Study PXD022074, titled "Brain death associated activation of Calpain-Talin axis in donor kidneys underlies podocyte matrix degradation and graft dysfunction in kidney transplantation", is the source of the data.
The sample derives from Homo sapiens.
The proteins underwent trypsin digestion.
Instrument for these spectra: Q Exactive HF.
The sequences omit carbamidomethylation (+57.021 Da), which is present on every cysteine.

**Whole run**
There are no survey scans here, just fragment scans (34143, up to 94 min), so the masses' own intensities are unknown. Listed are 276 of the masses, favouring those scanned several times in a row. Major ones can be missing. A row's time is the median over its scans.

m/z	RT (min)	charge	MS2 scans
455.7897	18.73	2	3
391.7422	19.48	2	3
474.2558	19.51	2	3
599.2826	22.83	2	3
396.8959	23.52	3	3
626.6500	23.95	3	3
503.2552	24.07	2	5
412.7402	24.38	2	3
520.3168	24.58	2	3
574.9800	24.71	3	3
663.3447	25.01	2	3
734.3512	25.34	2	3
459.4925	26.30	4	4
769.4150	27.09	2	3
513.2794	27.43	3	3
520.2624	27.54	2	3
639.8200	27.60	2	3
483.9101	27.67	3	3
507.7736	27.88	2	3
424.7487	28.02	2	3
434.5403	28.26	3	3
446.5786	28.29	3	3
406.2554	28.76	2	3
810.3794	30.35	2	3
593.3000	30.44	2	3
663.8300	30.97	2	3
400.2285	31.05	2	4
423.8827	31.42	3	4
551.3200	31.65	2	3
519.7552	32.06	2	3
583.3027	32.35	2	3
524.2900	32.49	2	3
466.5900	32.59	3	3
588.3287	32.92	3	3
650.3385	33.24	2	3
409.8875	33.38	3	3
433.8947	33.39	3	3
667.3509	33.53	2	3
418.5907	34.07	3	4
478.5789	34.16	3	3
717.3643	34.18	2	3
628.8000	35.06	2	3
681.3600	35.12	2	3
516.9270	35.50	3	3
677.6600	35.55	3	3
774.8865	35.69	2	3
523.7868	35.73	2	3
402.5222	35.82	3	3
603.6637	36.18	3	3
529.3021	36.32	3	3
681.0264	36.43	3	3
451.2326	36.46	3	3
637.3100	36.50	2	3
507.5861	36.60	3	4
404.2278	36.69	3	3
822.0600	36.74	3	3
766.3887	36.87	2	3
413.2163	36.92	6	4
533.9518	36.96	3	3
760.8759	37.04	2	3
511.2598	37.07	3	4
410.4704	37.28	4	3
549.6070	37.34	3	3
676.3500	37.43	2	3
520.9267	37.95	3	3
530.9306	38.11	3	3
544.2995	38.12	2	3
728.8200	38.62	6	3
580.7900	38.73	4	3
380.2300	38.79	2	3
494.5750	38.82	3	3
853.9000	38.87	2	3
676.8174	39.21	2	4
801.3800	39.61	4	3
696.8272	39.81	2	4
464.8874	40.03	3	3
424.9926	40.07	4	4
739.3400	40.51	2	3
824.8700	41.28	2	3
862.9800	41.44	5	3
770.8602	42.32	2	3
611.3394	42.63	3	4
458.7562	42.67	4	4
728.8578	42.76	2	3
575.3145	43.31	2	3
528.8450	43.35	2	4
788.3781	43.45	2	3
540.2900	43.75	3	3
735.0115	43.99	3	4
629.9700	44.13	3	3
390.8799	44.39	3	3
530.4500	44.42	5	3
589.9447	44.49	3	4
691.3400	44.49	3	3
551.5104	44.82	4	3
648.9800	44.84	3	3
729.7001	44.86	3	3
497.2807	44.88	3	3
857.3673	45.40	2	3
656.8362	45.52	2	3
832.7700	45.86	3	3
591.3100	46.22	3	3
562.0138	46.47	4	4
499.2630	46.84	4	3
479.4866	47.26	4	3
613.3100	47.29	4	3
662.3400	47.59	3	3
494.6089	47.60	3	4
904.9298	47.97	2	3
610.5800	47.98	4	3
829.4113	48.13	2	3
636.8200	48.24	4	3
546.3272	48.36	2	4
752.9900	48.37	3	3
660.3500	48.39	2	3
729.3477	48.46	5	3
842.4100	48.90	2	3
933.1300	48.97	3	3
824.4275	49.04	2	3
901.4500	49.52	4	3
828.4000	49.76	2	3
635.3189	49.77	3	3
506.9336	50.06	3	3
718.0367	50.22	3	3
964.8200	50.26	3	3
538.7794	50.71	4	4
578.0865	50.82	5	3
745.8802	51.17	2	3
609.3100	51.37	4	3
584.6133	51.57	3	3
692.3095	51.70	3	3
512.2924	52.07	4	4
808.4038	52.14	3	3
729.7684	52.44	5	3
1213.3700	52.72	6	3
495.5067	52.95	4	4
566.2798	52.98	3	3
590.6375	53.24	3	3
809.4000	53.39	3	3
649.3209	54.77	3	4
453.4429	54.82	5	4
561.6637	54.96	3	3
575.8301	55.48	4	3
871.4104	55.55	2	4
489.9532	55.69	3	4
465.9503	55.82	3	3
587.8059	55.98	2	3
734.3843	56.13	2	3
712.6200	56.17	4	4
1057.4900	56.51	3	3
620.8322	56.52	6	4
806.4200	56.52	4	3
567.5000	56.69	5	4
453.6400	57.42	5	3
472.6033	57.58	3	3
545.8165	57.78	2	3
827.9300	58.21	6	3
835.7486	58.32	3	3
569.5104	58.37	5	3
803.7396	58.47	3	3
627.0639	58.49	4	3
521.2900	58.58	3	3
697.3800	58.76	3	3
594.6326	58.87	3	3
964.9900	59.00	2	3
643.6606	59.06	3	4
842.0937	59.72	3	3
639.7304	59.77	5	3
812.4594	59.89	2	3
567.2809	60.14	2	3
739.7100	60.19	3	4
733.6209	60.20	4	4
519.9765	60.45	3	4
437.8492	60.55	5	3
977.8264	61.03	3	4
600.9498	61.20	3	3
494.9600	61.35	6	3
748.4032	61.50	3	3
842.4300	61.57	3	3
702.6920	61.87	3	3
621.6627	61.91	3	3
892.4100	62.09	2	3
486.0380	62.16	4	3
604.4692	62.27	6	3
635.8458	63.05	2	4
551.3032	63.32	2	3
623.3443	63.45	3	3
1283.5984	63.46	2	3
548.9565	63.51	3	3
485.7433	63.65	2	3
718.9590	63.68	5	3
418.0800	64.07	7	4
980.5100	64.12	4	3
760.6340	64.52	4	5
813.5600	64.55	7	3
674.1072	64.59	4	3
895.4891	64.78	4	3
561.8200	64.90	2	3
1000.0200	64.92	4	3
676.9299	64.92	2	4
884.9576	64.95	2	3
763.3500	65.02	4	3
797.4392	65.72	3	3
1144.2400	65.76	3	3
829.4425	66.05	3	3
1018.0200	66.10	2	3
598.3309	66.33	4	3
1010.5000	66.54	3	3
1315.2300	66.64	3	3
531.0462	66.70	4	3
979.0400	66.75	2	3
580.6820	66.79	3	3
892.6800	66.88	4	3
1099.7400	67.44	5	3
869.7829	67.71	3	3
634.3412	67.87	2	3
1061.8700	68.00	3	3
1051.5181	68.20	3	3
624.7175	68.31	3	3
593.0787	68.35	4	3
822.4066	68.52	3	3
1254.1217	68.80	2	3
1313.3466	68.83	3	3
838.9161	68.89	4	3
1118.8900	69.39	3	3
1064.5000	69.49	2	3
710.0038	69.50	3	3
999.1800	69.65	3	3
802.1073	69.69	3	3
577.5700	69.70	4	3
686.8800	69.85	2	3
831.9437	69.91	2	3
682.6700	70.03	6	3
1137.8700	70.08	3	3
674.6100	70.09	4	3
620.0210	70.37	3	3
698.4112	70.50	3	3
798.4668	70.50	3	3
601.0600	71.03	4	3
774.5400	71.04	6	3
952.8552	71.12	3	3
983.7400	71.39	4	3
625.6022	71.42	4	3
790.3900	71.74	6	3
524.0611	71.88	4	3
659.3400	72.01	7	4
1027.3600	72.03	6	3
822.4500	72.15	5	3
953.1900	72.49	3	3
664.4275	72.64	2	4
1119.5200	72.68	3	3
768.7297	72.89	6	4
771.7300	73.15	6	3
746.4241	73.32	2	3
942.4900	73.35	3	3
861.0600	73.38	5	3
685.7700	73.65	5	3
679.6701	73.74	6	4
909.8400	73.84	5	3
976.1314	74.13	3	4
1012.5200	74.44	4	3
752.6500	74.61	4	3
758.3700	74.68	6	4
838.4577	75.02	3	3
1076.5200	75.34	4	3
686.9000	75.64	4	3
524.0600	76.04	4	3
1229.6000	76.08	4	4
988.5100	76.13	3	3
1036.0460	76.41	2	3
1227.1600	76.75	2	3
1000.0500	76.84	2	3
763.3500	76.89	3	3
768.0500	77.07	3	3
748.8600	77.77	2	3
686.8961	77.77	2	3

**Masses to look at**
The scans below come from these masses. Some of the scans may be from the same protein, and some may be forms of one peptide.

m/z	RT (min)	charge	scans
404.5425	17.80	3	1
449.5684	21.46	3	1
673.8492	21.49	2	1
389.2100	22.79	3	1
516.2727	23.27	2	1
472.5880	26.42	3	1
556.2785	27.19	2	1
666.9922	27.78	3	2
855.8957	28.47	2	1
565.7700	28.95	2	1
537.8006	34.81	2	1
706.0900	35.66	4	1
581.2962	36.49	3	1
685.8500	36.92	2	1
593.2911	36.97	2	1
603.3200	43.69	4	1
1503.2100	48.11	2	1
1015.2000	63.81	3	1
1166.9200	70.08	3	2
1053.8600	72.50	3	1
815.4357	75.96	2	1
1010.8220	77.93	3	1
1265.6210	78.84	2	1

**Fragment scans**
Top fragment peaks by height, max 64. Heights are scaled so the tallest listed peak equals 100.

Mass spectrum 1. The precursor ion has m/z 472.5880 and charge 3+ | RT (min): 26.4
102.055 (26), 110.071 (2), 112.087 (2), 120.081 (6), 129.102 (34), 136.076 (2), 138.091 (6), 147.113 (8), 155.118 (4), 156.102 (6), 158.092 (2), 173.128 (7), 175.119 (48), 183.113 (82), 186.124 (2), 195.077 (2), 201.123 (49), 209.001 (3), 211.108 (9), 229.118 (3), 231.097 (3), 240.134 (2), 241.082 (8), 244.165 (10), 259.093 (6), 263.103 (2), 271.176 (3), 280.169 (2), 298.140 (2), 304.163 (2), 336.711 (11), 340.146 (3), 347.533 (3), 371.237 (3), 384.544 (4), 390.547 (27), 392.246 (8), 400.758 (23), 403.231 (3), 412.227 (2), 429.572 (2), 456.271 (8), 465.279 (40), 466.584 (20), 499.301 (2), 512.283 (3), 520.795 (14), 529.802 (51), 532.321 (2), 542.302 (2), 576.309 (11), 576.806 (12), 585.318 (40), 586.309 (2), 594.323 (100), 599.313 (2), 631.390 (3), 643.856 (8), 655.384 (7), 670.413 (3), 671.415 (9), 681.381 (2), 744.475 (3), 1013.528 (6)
Ranking:
#1 EVEEEKLRVER (prob. 99%)
Fragment ions: y1 175.119, y2 304.163, y3 403.231, y4 2+ 280.169, y5 2+ 336.711, y6 2+ 400.758, y7 2+ 465.279, y8 2+ 529.802, y9 2+ 594.323, y10 2+ 643.856, y10 3+ 429.572, b2 229.118, b8 1013.528, y1-NH3 158.092, y4-NH3 542.302, y5-NH3 655.384, y6-NH3 2+ 392.246, y7-H2O 2+ 456.271, y8-H2O 2+ 520.795, y9-H2O 2+ 585.318, b2-H2O 211.108, a1 102.055, a2 201.123, p-H2O 3+ 466.584, internal-EE-CO 231.097, internal-EE-H2O 241.082, internal-EE 259.093, immonium R-NH3 112.087

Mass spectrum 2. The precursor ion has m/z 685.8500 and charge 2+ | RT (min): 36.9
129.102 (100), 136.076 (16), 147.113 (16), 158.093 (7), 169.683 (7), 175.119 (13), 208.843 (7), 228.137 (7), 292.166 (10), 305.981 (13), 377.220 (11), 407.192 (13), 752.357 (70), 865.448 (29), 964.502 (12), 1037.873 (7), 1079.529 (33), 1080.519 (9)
Ranking:
#1 YKDVLPYDTTR (prob. 99%)
Fragment ions: y1 175.119, y3 377.220, y6 752.357, y7 865.448, y8 964.502, y9 1079.529, b2 292.166, b3 407.192, y1-NH3 158.093, immonium Y 136.076

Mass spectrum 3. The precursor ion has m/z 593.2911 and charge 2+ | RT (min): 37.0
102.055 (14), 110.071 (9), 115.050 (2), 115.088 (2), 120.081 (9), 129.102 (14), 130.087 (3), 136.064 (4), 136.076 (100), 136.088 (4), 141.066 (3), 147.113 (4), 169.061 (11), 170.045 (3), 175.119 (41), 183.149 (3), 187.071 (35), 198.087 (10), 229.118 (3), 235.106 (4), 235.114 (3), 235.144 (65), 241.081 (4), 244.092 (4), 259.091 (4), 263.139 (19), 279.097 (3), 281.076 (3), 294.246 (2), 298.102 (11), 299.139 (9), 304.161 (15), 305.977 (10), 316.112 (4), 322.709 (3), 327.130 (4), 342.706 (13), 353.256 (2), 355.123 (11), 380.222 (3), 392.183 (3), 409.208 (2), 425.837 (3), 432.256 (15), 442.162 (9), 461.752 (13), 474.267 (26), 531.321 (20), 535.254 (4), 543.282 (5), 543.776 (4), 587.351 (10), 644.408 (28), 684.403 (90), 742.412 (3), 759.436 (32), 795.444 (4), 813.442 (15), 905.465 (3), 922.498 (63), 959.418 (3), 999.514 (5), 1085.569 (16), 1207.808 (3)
Ranking:
#1 EGGEEPLGIER (prob. 99%)
Fragment ions: y1 175.119, y2 304.161, y4 474.267, y5 587.351, y6 684.403, y6 2+ 342.706, y7 813.442, y9 999.514, b2 187.071, b3 244.092, b2-H2O 169.061, b4-H2O 355.123, a1 102.055, internal-GEE-H2O 298.102, internal-GEE 316.112
Another precursor seems to contribute: VYYDLVKER, 2+, precursor 592.82. Ions: b2 263.139, y3 432.256, y4 531.321, y5 644.408, y6 759.436, y7 922.498, y8 1085.569

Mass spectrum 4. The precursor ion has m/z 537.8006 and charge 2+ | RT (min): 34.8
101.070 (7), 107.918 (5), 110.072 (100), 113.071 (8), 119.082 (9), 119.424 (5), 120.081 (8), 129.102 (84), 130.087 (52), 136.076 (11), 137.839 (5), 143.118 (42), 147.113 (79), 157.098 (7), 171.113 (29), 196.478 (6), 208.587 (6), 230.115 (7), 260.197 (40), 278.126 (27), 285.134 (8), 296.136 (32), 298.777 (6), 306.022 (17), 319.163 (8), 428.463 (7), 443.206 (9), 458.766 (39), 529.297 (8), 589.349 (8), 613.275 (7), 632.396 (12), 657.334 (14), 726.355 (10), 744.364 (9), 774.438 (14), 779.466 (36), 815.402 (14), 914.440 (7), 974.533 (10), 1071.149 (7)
Ranking:
#1 SAHFSTLAIK (prob. 99%)
Fragment ions: y1 147.113, y2 260.197, y6 632.396, y7 779.466, y8 2+ 458.766, b3 296.136, b4 443.206, b7 744.364, b8 815.402, y1-H2O 129.102, y1-NH3 130.087, b3-H2O 278.126, b6-H2O 613.275, b7-H2O 726.355, internal-HF 285.134, immonium H 110.072, immonium F 120.081

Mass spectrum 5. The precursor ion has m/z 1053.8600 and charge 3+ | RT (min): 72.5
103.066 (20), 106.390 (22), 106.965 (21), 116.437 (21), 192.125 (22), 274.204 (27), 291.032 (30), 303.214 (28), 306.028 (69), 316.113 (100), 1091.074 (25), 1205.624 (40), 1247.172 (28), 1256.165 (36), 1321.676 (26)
Ranking:
#1 ATEDCATGATGPELEAKVEEVVLEAIGDRK selected as M+1 (prob. 60%)
Fragment ions: y2 303.214, y20 2+ 1091.074, y23 2+ 1205.624, y24 2+ 1256.165, y24-H2O 2+ 1247.172

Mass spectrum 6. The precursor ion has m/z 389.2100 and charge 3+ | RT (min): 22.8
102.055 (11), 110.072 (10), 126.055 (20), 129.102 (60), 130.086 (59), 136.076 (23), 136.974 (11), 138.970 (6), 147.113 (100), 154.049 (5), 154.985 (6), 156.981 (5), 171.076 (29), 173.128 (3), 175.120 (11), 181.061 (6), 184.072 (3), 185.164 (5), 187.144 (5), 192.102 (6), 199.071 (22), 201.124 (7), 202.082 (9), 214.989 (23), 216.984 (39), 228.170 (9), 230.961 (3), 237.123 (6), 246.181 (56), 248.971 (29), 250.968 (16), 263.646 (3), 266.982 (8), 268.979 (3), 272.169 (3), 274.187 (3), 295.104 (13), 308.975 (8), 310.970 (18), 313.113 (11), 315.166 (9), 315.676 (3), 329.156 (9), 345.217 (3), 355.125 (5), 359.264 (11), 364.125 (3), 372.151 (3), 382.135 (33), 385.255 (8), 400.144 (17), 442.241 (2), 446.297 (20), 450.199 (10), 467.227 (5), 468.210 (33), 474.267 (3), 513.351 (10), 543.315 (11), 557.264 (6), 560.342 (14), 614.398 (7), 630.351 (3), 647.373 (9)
Ranking: unknown

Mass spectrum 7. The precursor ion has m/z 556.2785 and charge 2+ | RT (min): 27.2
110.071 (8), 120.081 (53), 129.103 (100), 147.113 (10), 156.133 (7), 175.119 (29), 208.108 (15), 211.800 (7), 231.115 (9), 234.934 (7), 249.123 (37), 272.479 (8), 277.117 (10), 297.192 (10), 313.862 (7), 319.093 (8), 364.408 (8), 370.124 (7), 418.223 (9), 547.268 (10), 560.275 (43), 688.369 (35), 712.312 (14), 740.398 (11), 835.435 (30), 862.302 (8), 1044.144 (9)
Ranking:
#1 EFFKQQER (prob. 95%)
Fragment ions: y1 175.119, y4 560.275, y5 688.369, y6 835.435, y6 2+ 418.223, b2 277.117, a2 249.123, p-H2O 2+ 547.268, immonium F 120.081

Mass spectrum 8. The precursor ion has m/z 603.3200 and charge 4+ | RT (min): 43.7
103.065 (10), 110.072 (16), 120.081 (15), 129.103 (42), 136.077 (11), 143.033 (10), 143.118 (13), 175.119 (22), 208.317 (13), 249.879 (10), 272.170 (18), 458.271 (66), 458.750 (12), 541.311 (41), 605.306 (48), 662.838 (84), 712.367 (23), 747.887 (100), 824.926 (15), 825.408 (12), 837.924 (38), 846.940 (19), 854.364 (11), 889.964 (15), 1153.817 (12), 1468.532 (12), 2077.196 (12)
Ranking:
#1 GLDARPEVTRNDVAPTLM(+15.99)SVPR (prob. 90%)
Fragment ions: y1 175.119, y2 272.170, y4 458.271, y5 605.306, y8 2+ 458.750, b12 2+ 662.838, b13 2+ 712.367, b14 2+ 747.887, b16 2+ 846.940, y5-CH4SO 541.311, b16-H2O 2+ 837.924, a2 143.118

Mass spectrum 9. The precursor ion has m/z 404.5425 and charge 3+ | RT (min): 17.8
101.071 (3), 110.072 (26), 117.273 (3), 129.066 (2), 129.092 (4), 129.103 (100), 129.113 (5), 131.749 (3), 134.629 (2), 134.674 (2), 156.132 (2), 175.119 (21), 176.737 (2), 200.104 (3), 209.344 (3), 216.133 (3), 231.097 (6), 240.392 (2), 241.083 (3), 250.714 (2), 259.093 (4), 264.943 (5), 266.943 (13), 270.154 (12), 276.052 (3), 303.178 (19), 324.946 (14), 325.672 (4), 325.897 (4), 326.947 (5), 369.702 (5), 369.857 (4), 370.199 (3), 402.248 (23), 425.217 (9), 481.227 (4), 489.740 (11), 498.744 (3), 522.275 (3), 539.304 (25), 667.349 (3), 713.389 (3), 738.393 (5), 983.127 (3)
Ranking:
#1 SKEEAQHVQR (prob. 98%)
Fragment ions: y1 175.119, y2 303.178, y3 402.248, y4 539.304, y4 2+ 270.154, y6 738.393, y6 2+ 369.702, y8 2+ 498.744, b2 216.133, y4-NH3 522.275, y5-NH3 2+ 325.672, y7-H2O 2+ 425.217, y8-H2O 2+ 489.740, internal-AQ 200.104, internal-EE-CO 231.097, internal-EE-H2O 241.083, internal-EE 259.093, immonium Q 101.071, immonium H 110.072, immonium R 129.113

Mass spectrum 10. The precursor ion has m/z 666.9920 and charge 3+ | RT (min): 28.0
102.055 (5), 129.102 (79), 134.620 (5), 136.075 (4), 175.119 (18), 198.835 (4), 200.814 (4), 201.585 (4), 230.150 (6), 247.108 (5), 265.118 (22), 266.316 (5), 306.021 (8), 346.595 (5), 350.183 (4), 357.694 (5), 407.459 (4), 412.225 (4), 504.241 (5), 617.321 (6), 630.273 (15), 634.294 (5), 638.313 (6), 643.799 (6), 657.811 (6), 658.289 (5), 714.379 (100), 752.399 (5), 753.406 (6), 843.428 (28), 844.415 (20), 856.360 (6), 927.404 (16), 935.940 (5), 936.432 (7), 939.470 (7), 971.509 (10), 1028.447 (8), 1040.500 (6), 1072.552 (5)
Ranking:
#1 KGGEEEPEATKEPLEAER (prob. 99%)
Fragment ions: y1 175.119, y4 504.241, y5 617.321, y6 714.379, y6 2+ 357.694, y7 843.428, y8 971.509, y9 1072.552, y17 2+ 935.940, b6 630.273, b8 856.360, b9 927.404, b10 1028.447, b12-H2O 2+ 634.294, internal-TK 230.150, immonium E 102.055

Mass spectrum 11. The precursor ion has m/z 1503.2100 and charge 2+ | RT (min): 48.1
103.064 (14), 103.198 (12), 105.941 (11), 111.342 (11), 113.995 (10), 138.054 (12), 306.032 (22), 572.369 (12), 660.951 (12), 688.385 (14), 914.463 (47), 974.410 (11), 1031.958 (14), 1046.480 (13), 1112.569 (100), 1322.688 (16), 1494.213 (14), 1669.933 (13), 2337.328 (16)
Ranking:
#1 QVPGAAGDSSEANGPCPSPIPTPEQGLSQR selected as M+1 (prob. 40%)
#2 QVPGAAGDSSEAN(+0.98)GPCPSPIPTPEQGLSQR (prob. 20%)
Deamidation and a 13C precursor both add about 1 Da.
Fragment ions under the best match: y6 688.385, y8 914.463, y10 1112.569, y12 1322.688, p-NH3 2+ 1494.213

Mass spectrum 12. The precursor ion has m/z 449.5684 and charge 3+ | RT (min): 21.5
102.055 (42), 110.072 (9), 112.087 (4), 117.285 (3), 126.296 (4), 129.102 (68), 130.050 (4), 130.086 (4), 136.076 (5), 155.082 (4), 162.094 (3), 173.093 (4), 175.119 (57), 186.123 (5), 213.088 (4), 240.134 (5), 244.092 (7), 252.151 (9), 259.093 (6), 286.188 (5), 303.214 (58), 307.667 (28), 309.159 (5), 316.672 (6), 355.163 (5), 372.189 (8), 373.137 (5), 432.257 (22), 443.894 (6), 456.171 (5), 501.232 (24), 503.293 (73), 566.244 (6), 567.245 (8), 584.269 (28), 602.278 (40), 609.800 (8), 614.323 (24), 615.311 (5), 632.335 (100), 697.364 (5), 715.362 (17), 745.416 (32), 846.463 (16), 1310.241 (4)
Ranking:
#1 KGGEETLEAEKR (prob. 99%)
Fragment ions: y1 175.119, y2 303.214, y3 432.257, y4 503.293, y4 2+ 252.151, y5 632.335, y5 2+ 316.672, y6 745.416, y7 846.463, y11 2+ 609.800, b2 186.123, b4 372.189, b5 501.232, b6 602.278, b7 715.362, y2-NH3 286.188, y5-H2O 614.323, y5-NH3 615.311, y5-H2O 2+ 307.667, b4-NH3 355.163, b6-H2O 584.269, p-NH3 3+ 443.894, internal-GGE 244.092, internal-EE 259.093, internal-GGEE 373.137, immonium E 102.055, immonium R-NH3 112.087

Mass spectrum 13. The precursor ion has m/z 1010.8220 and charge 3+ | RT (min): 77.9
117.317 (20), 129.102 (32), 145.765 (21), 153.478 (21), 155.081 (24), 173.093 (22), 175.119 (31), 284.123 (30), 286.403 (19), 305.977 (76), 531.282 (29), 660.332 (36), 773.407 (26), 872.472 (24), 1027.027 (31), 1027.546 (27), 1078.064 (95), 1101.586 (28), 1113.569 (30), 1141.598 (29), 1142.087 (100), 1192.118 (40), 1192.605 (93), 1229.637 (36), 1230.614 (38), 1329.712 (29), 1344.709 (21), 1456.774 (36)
Ranking:
#1 ATEDCATGATGPELEAKVEEVVLEAIGDR (prob. 90%)
Fragment ions: y1 175.119, y5 531.282, y6 660.332, y7 773.407, y8 872.472, y11 1229.637, y13 1456.774, y19 2+ 1027.027, y22 2+ 1141.598, y23 2+ 1192.118, b2 173.093, b2-H2O 155.081, b3-H2O 284.123

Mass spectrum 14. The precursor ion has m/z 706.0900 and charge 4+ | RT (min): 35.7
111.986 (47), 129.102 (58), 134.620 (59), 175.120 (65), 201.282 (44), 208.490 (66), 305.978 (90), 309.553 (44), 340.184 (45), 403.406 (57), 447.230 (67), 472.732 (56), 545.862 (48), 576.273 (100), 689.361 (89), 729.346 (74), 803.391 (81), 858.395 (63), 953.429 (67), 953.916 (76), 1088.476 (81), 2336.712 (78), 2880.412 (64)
Ranking:
#1 RGGEESLETEKTQGTEGDLNLEQGSR selected as M+1 (prob. 80%)
#2 RGGEESLETEKTQ(+0.98)GTEGDLNLEQGSR (prob. 10%)
Deamidation and a 13C precursor both add about 1 Da.
Fragment ions under the best match: y1 175.120, y4 447.230, y5 576.273, y6 689.361, y7 803.391, b7 729.346, b8 858.395, b10 1088.476

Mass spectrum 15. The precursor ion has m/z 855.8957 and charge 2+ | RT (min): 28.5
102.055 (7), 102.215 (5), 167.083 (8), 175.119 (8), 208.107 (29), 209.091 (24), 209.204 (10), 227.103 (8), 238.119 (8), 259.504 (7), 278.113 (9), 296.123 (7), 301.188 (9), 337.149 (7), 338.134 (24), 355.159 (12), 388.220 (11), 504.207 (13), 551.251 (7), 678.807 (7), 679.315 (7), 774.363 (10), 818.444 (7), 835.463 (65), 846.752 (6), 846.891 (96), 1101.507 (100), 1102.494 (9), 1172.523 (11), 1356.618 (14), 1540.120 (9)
Ranking:
#1 QPEPSAPTEGEEASGPK (prob. 90%)
Fragment ions: y3 301.188, y4 388.220, y8 774.363, y11 1101.507, y11 2+ 551.251, y12 1172.523, y14 1356.618, y14 2+ 678.807, b3 355.159, b2-H2O 208.107, b2-NH3 209.091, b3-H2O 337.149, b3-NH3 338.134, p-H2O 2+ 846.891, internal-PE 227.103, immonium E 102.055

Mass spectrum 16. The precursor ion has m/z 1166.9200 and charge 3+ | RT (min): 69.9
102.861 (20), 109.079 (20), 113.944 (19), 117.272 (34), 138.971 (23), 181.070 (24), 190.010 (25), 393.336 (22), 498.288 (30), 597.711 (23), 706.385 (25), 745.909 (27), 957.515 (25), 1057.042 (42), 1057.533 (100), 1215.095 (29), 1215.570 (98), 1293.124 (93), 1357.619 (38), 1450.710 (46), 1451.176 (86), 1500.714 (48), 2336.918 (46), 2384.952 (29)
Ranking:
#1 GIVEVVWEGVGGSDAEAMGEIGRVPEVVQTSSPR selected as M+2 (prob. 60%)
Fragment ions: y13 2+ 706.385, y20 2+ 1057.042, y24 2+ 1215.095, y26 2+ 1293.124, y28 2+ 1450.710, b5 498.288

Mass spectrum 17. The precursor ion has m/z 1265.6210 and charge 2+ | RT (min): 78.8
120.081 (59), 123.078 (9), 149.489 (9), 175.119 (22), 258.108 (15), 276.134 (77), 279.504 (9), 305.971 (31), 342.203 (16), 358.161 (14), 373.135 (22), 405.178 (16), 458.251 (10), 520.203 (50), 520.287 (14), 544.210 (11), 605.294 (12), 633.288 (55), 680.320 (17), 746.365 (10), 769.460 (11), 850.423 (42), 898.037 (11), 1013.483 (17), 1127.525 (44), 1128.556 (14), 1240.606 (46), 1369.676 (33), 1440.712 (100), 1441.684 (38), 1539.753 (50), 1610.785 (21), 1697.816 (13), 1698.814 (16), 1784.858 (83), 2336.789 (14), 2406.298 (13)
Ranking:
#1 FQEDLISSAVAELNYGLCLMTR (prob. 99%)
Fragment ions: y1 175.119, y4 520.287, y5 680.320, y7 850.423, y8 1013.483, y9 1127.525, y10 1240.606, y11 1369.676, y12 1440.712, y13 1539.753, y14 1610.785, y15 1697.816, y16 1784.858, b2 276.134, b3 405.178, b4 520.203, b5 633.288, b6 746.365, a5 605.294, internal-QE 258.108, internal-DLI 342.203, internal-EDL 358.161, internal-QED 373.135, immonium F 120.081, y15 13C 1698.814

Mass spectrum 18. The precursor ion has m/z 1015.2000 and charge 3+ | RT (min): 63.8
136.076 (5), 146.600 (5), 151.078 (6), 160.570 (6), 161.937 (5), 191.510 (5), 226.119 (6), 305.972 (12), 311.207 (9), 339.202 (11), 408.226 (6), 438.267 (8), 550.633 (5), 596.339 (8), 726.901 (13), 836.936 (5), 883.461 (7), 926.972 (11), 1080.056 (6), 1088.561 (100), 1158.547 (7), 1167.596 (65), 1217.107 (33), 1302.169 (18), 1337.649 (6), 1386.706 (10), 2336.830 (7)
Ranking:
#1 ASLPAGLVGTPPESPSEPREDVLGFLPGPR selected as M+1 (prob. 60%)
Fragment ions: y13 2+ 726.901, y16 2+ 883.461, y17 2+ 926.972, y20 2+ 1088.561, y22 2+ 1167.596, y23 2+ 1217.107, y25 2+ 1302.169, y20-NH3 2+ 1080.056, internal-PAG 226.119, internal-LPAG 339.202, internal-PAGLV 438.267

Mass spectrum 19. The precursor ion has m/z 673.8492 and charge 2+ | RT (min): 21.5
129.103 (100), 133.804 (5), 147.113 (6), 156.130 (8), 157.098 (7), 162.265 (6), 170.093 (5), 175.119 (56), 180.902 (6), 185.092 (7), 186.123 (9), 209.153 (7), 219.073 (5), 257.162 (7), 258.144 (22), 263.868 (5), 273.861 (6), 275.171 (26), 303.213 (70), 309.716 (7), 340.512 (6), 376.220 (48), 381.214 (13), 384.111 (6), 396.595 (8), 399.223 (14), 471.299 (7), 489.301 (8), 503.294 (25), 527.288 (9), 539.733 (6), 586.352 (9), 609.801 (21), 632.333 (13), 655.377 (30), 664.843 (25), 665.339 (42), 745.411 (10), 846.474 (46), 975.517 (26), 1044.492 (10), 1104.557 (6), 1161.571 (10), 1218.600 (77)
The same neutral mass as scan 12, in a different charge state and at about the same time. Recurring here: scan 12's b2, y1, y2, y4, y5, y6, y7 and y11 2+.
Ranking:
#1 KGGEETLEAEKR (prob. 99%)
Fragment ions: y1 175.119, y2 303.213, y4 503.294, y5 632.333, y6 745.411, y7 846.474, y8 975.517, y9 1104.557, y10 1161.571, y11 1218.600, y11 2+ 609.801, b2 186.123, b10 1044.492, p-H2O 2+ 664.843, p-NH3 2+ 665.339, internal-EK 258.144

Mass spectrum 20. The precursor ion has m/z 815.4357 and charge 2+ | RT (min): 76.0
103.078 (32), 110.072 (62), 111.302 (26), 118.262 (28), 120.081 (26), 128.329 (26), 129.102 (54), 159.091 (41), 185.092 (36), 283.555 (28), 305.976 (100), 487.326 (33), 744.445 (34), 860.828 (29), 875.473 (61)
Ranking:
#1 IDPSTLQMWANILK (prob. 60%)
Fragment ions: y4 487.326, y6 744.445, y7 875.473, y1-H2O 129.102, immonium W 159.091

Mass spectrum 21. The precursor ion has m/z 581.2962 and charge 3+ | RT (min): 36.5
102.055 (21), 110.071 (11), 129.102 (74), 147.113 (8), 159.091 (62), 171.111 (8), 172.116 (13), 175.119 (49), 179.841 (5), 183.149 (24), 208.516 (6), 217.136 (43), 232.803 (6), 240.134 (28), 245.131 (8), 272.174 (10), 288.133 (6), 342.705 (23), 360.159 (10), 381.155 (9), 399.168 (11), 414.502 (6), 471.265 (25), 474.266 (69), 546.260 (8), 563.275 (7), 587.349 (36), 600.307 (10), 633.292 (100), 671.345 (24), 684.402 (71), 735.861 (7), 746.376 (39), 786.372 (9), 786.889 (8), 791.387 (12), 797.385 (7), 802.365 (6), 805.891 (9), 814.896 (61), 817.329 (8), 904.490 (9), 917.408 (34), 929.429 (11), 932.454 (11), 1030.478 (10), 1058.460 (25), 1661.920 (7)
Compared with scan 3, this peptide measures about 556.30 Da heavier. The peaks in common include that scan's y1, y4, y5, y6 and y6 2+.
Ranking:
#1 LGTEREGGEEPLGIER (prob. 99%)
Fragment ions: y1 175.119, y4 474.266, y5 587.349, y6 684.402, y6 2+ 342.705, y12 2+ 671.345, y13 2+ 735.861, y15 2+ 814.896, b2 171.111, b9 929.429, y15-H2O 2+ 805.891, immonium E 102.055

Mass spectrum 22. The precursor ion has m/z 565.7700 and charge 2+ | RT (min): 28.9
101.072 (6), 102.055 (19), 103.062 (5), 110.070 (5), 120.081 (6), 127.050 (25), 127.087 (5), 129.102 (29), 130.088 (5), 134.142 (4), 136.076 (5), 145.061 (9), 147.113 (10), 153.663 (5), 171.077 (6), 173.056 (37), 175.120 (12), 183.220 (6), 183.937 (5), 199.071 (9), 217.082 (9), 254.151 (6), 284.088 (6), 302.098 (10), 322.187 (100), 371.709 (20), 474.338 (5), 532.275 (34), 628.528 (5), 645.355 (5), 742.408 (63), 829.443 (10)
Ranking:
#1 GDESPLGAEGAK (prob. 99%)
Fragment ions: y1 147.113, y6 532.275, y7 645.355, y8 742.408, y8 2+ 371.709, y9 829.443, b2 173.056, b3 302.098, y1-H2O 129.102, y1-NH3 130.088, b3-H2O 284.088, a2 145.061, internal-ES-H2O 199.071, internal-ES 217.082, immonium E 102.055

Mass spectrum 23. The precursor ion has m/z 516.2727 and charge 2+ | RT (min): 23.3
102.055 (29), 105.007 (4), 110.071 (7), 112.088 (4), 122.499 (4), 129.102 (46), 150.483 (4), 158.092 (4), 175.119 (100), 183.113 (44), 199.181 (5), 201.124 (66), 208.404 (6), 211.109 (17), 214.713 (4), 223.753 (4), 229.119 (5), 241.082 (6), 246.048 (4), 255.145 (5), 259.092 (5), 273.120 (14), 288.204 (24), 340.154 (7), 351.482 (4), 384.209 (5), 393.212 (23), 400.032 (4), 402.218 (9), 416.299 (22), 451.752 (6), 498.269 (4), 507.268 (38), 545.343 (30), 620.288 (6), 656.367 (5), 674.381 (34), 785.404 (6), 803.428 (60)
Compared with scan 1, the neutral mass is about 384.21 Da lighter. Shared peaks include that scan's b2 and y1. Moved by the same mass, divided by the ion's charge: scan 1's y9 2+ to 402.218 (y6 2+ here), y10 2+ to 451.752 (y7 2+ here).
Ranking:
#1 EVEEEKLR (prob. 99%)
Fragment ions: y1 175.119, y2 288.204, y3 416.299, y4 545.343, y5 674.381, y6 803.428, y6 2+ 402.218, y7 2+ 451.752, b2 229.119, y1-NH3 158.092, y6-H2O 2+ 393.212, b2-H2O 211.109, b3-H2O 340.154, a1 102.055, a2 201.124, p-H2O 2+ 507.268, internal-EE-H2O 241.082, internal-EE 259.092, immonium R-NH3 112.088

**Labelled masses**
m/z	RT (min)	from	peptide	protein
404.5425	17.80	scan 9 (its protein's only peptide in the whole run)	SKEEAQHVQR	CD93 (rests on one peptide)
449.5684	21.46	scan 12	KGGEETLEAEKR	PALM3
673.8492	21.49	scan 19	KGGEETLEAEKR	PALM3
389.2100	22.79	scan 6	unknown	-
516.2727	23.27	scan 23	EVEEEKLR	PALM3
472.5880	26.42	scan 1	EVEEEKLRVER	PALM3
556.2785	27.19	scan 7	EFFKQQER	DBN1
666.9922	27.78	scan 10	KGGEEEPEATKEPLEAER	PALM3
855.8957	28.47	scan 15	QPEPSAPTEGEEASGPK	PALM3
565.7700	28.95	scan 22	GDESPLGAEGAK	PALM3
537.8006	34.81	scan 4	SAHFSTLAIK	OGT
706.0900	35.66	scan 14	RGGEESLETEKTQGTEGDLNLEQGSR selected as M+1 (uncertain)	PALM3
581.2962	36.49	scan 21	LGTEREGGEEPLGIER	PALM3
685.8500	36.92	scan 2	YKDVLPYDTTR	PTPN3
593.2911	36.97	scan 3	EGGEEPLGIER	PALM3
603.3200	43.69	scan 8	GLDARPEVTRNDVAPTLM(+15.99)SVPR	CDH1
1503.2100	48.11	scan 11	QVPGAAGDSSEANGPCPSPIPTPEQGLSQR selected as M+1 (only a guess)	PALM3, if the peptide is right
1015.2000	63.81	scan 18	ASLPAGLVGTPPESPSEPREDVLGFLPGPR selected as M+1 (uncertain)	PALM3, if the peptide is right
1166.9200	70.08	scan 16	GIVEVVWEGVGGSDAEAMGEIGRVPEVVQTSSPR selected as M+2 (uncertain)	PALM3, if the peptide is right
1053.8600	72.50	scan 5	ATEDCATGATGPELEAKVEEVVLEAIGDRK selected as M+1 (uncertain)	PALM3, if the peptide is right
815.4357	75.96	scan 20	IDPSTLQMWANILK (uncertain)	OGT, if the peptide is right
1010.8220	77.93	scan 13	ATEDCATGATGPELEAKVEEVVLEAIGDR	PALM3
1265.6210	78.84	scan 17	FQEDLISSAVAELNYGLCLMTR	QRICH1

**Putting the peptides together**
- Scans 1, 3, 10, 12, 13, 14, 15, 19, 21, 22 and 23: 10 peptides of Paralemmin-3 (PALM3, A6NDB9). These scans cover residues 30-40, 227-255, 372-383, 443-458, 491-545 and 647-663 of its 673 residues. Scans 5, 11, 16 and 18 may belong here too.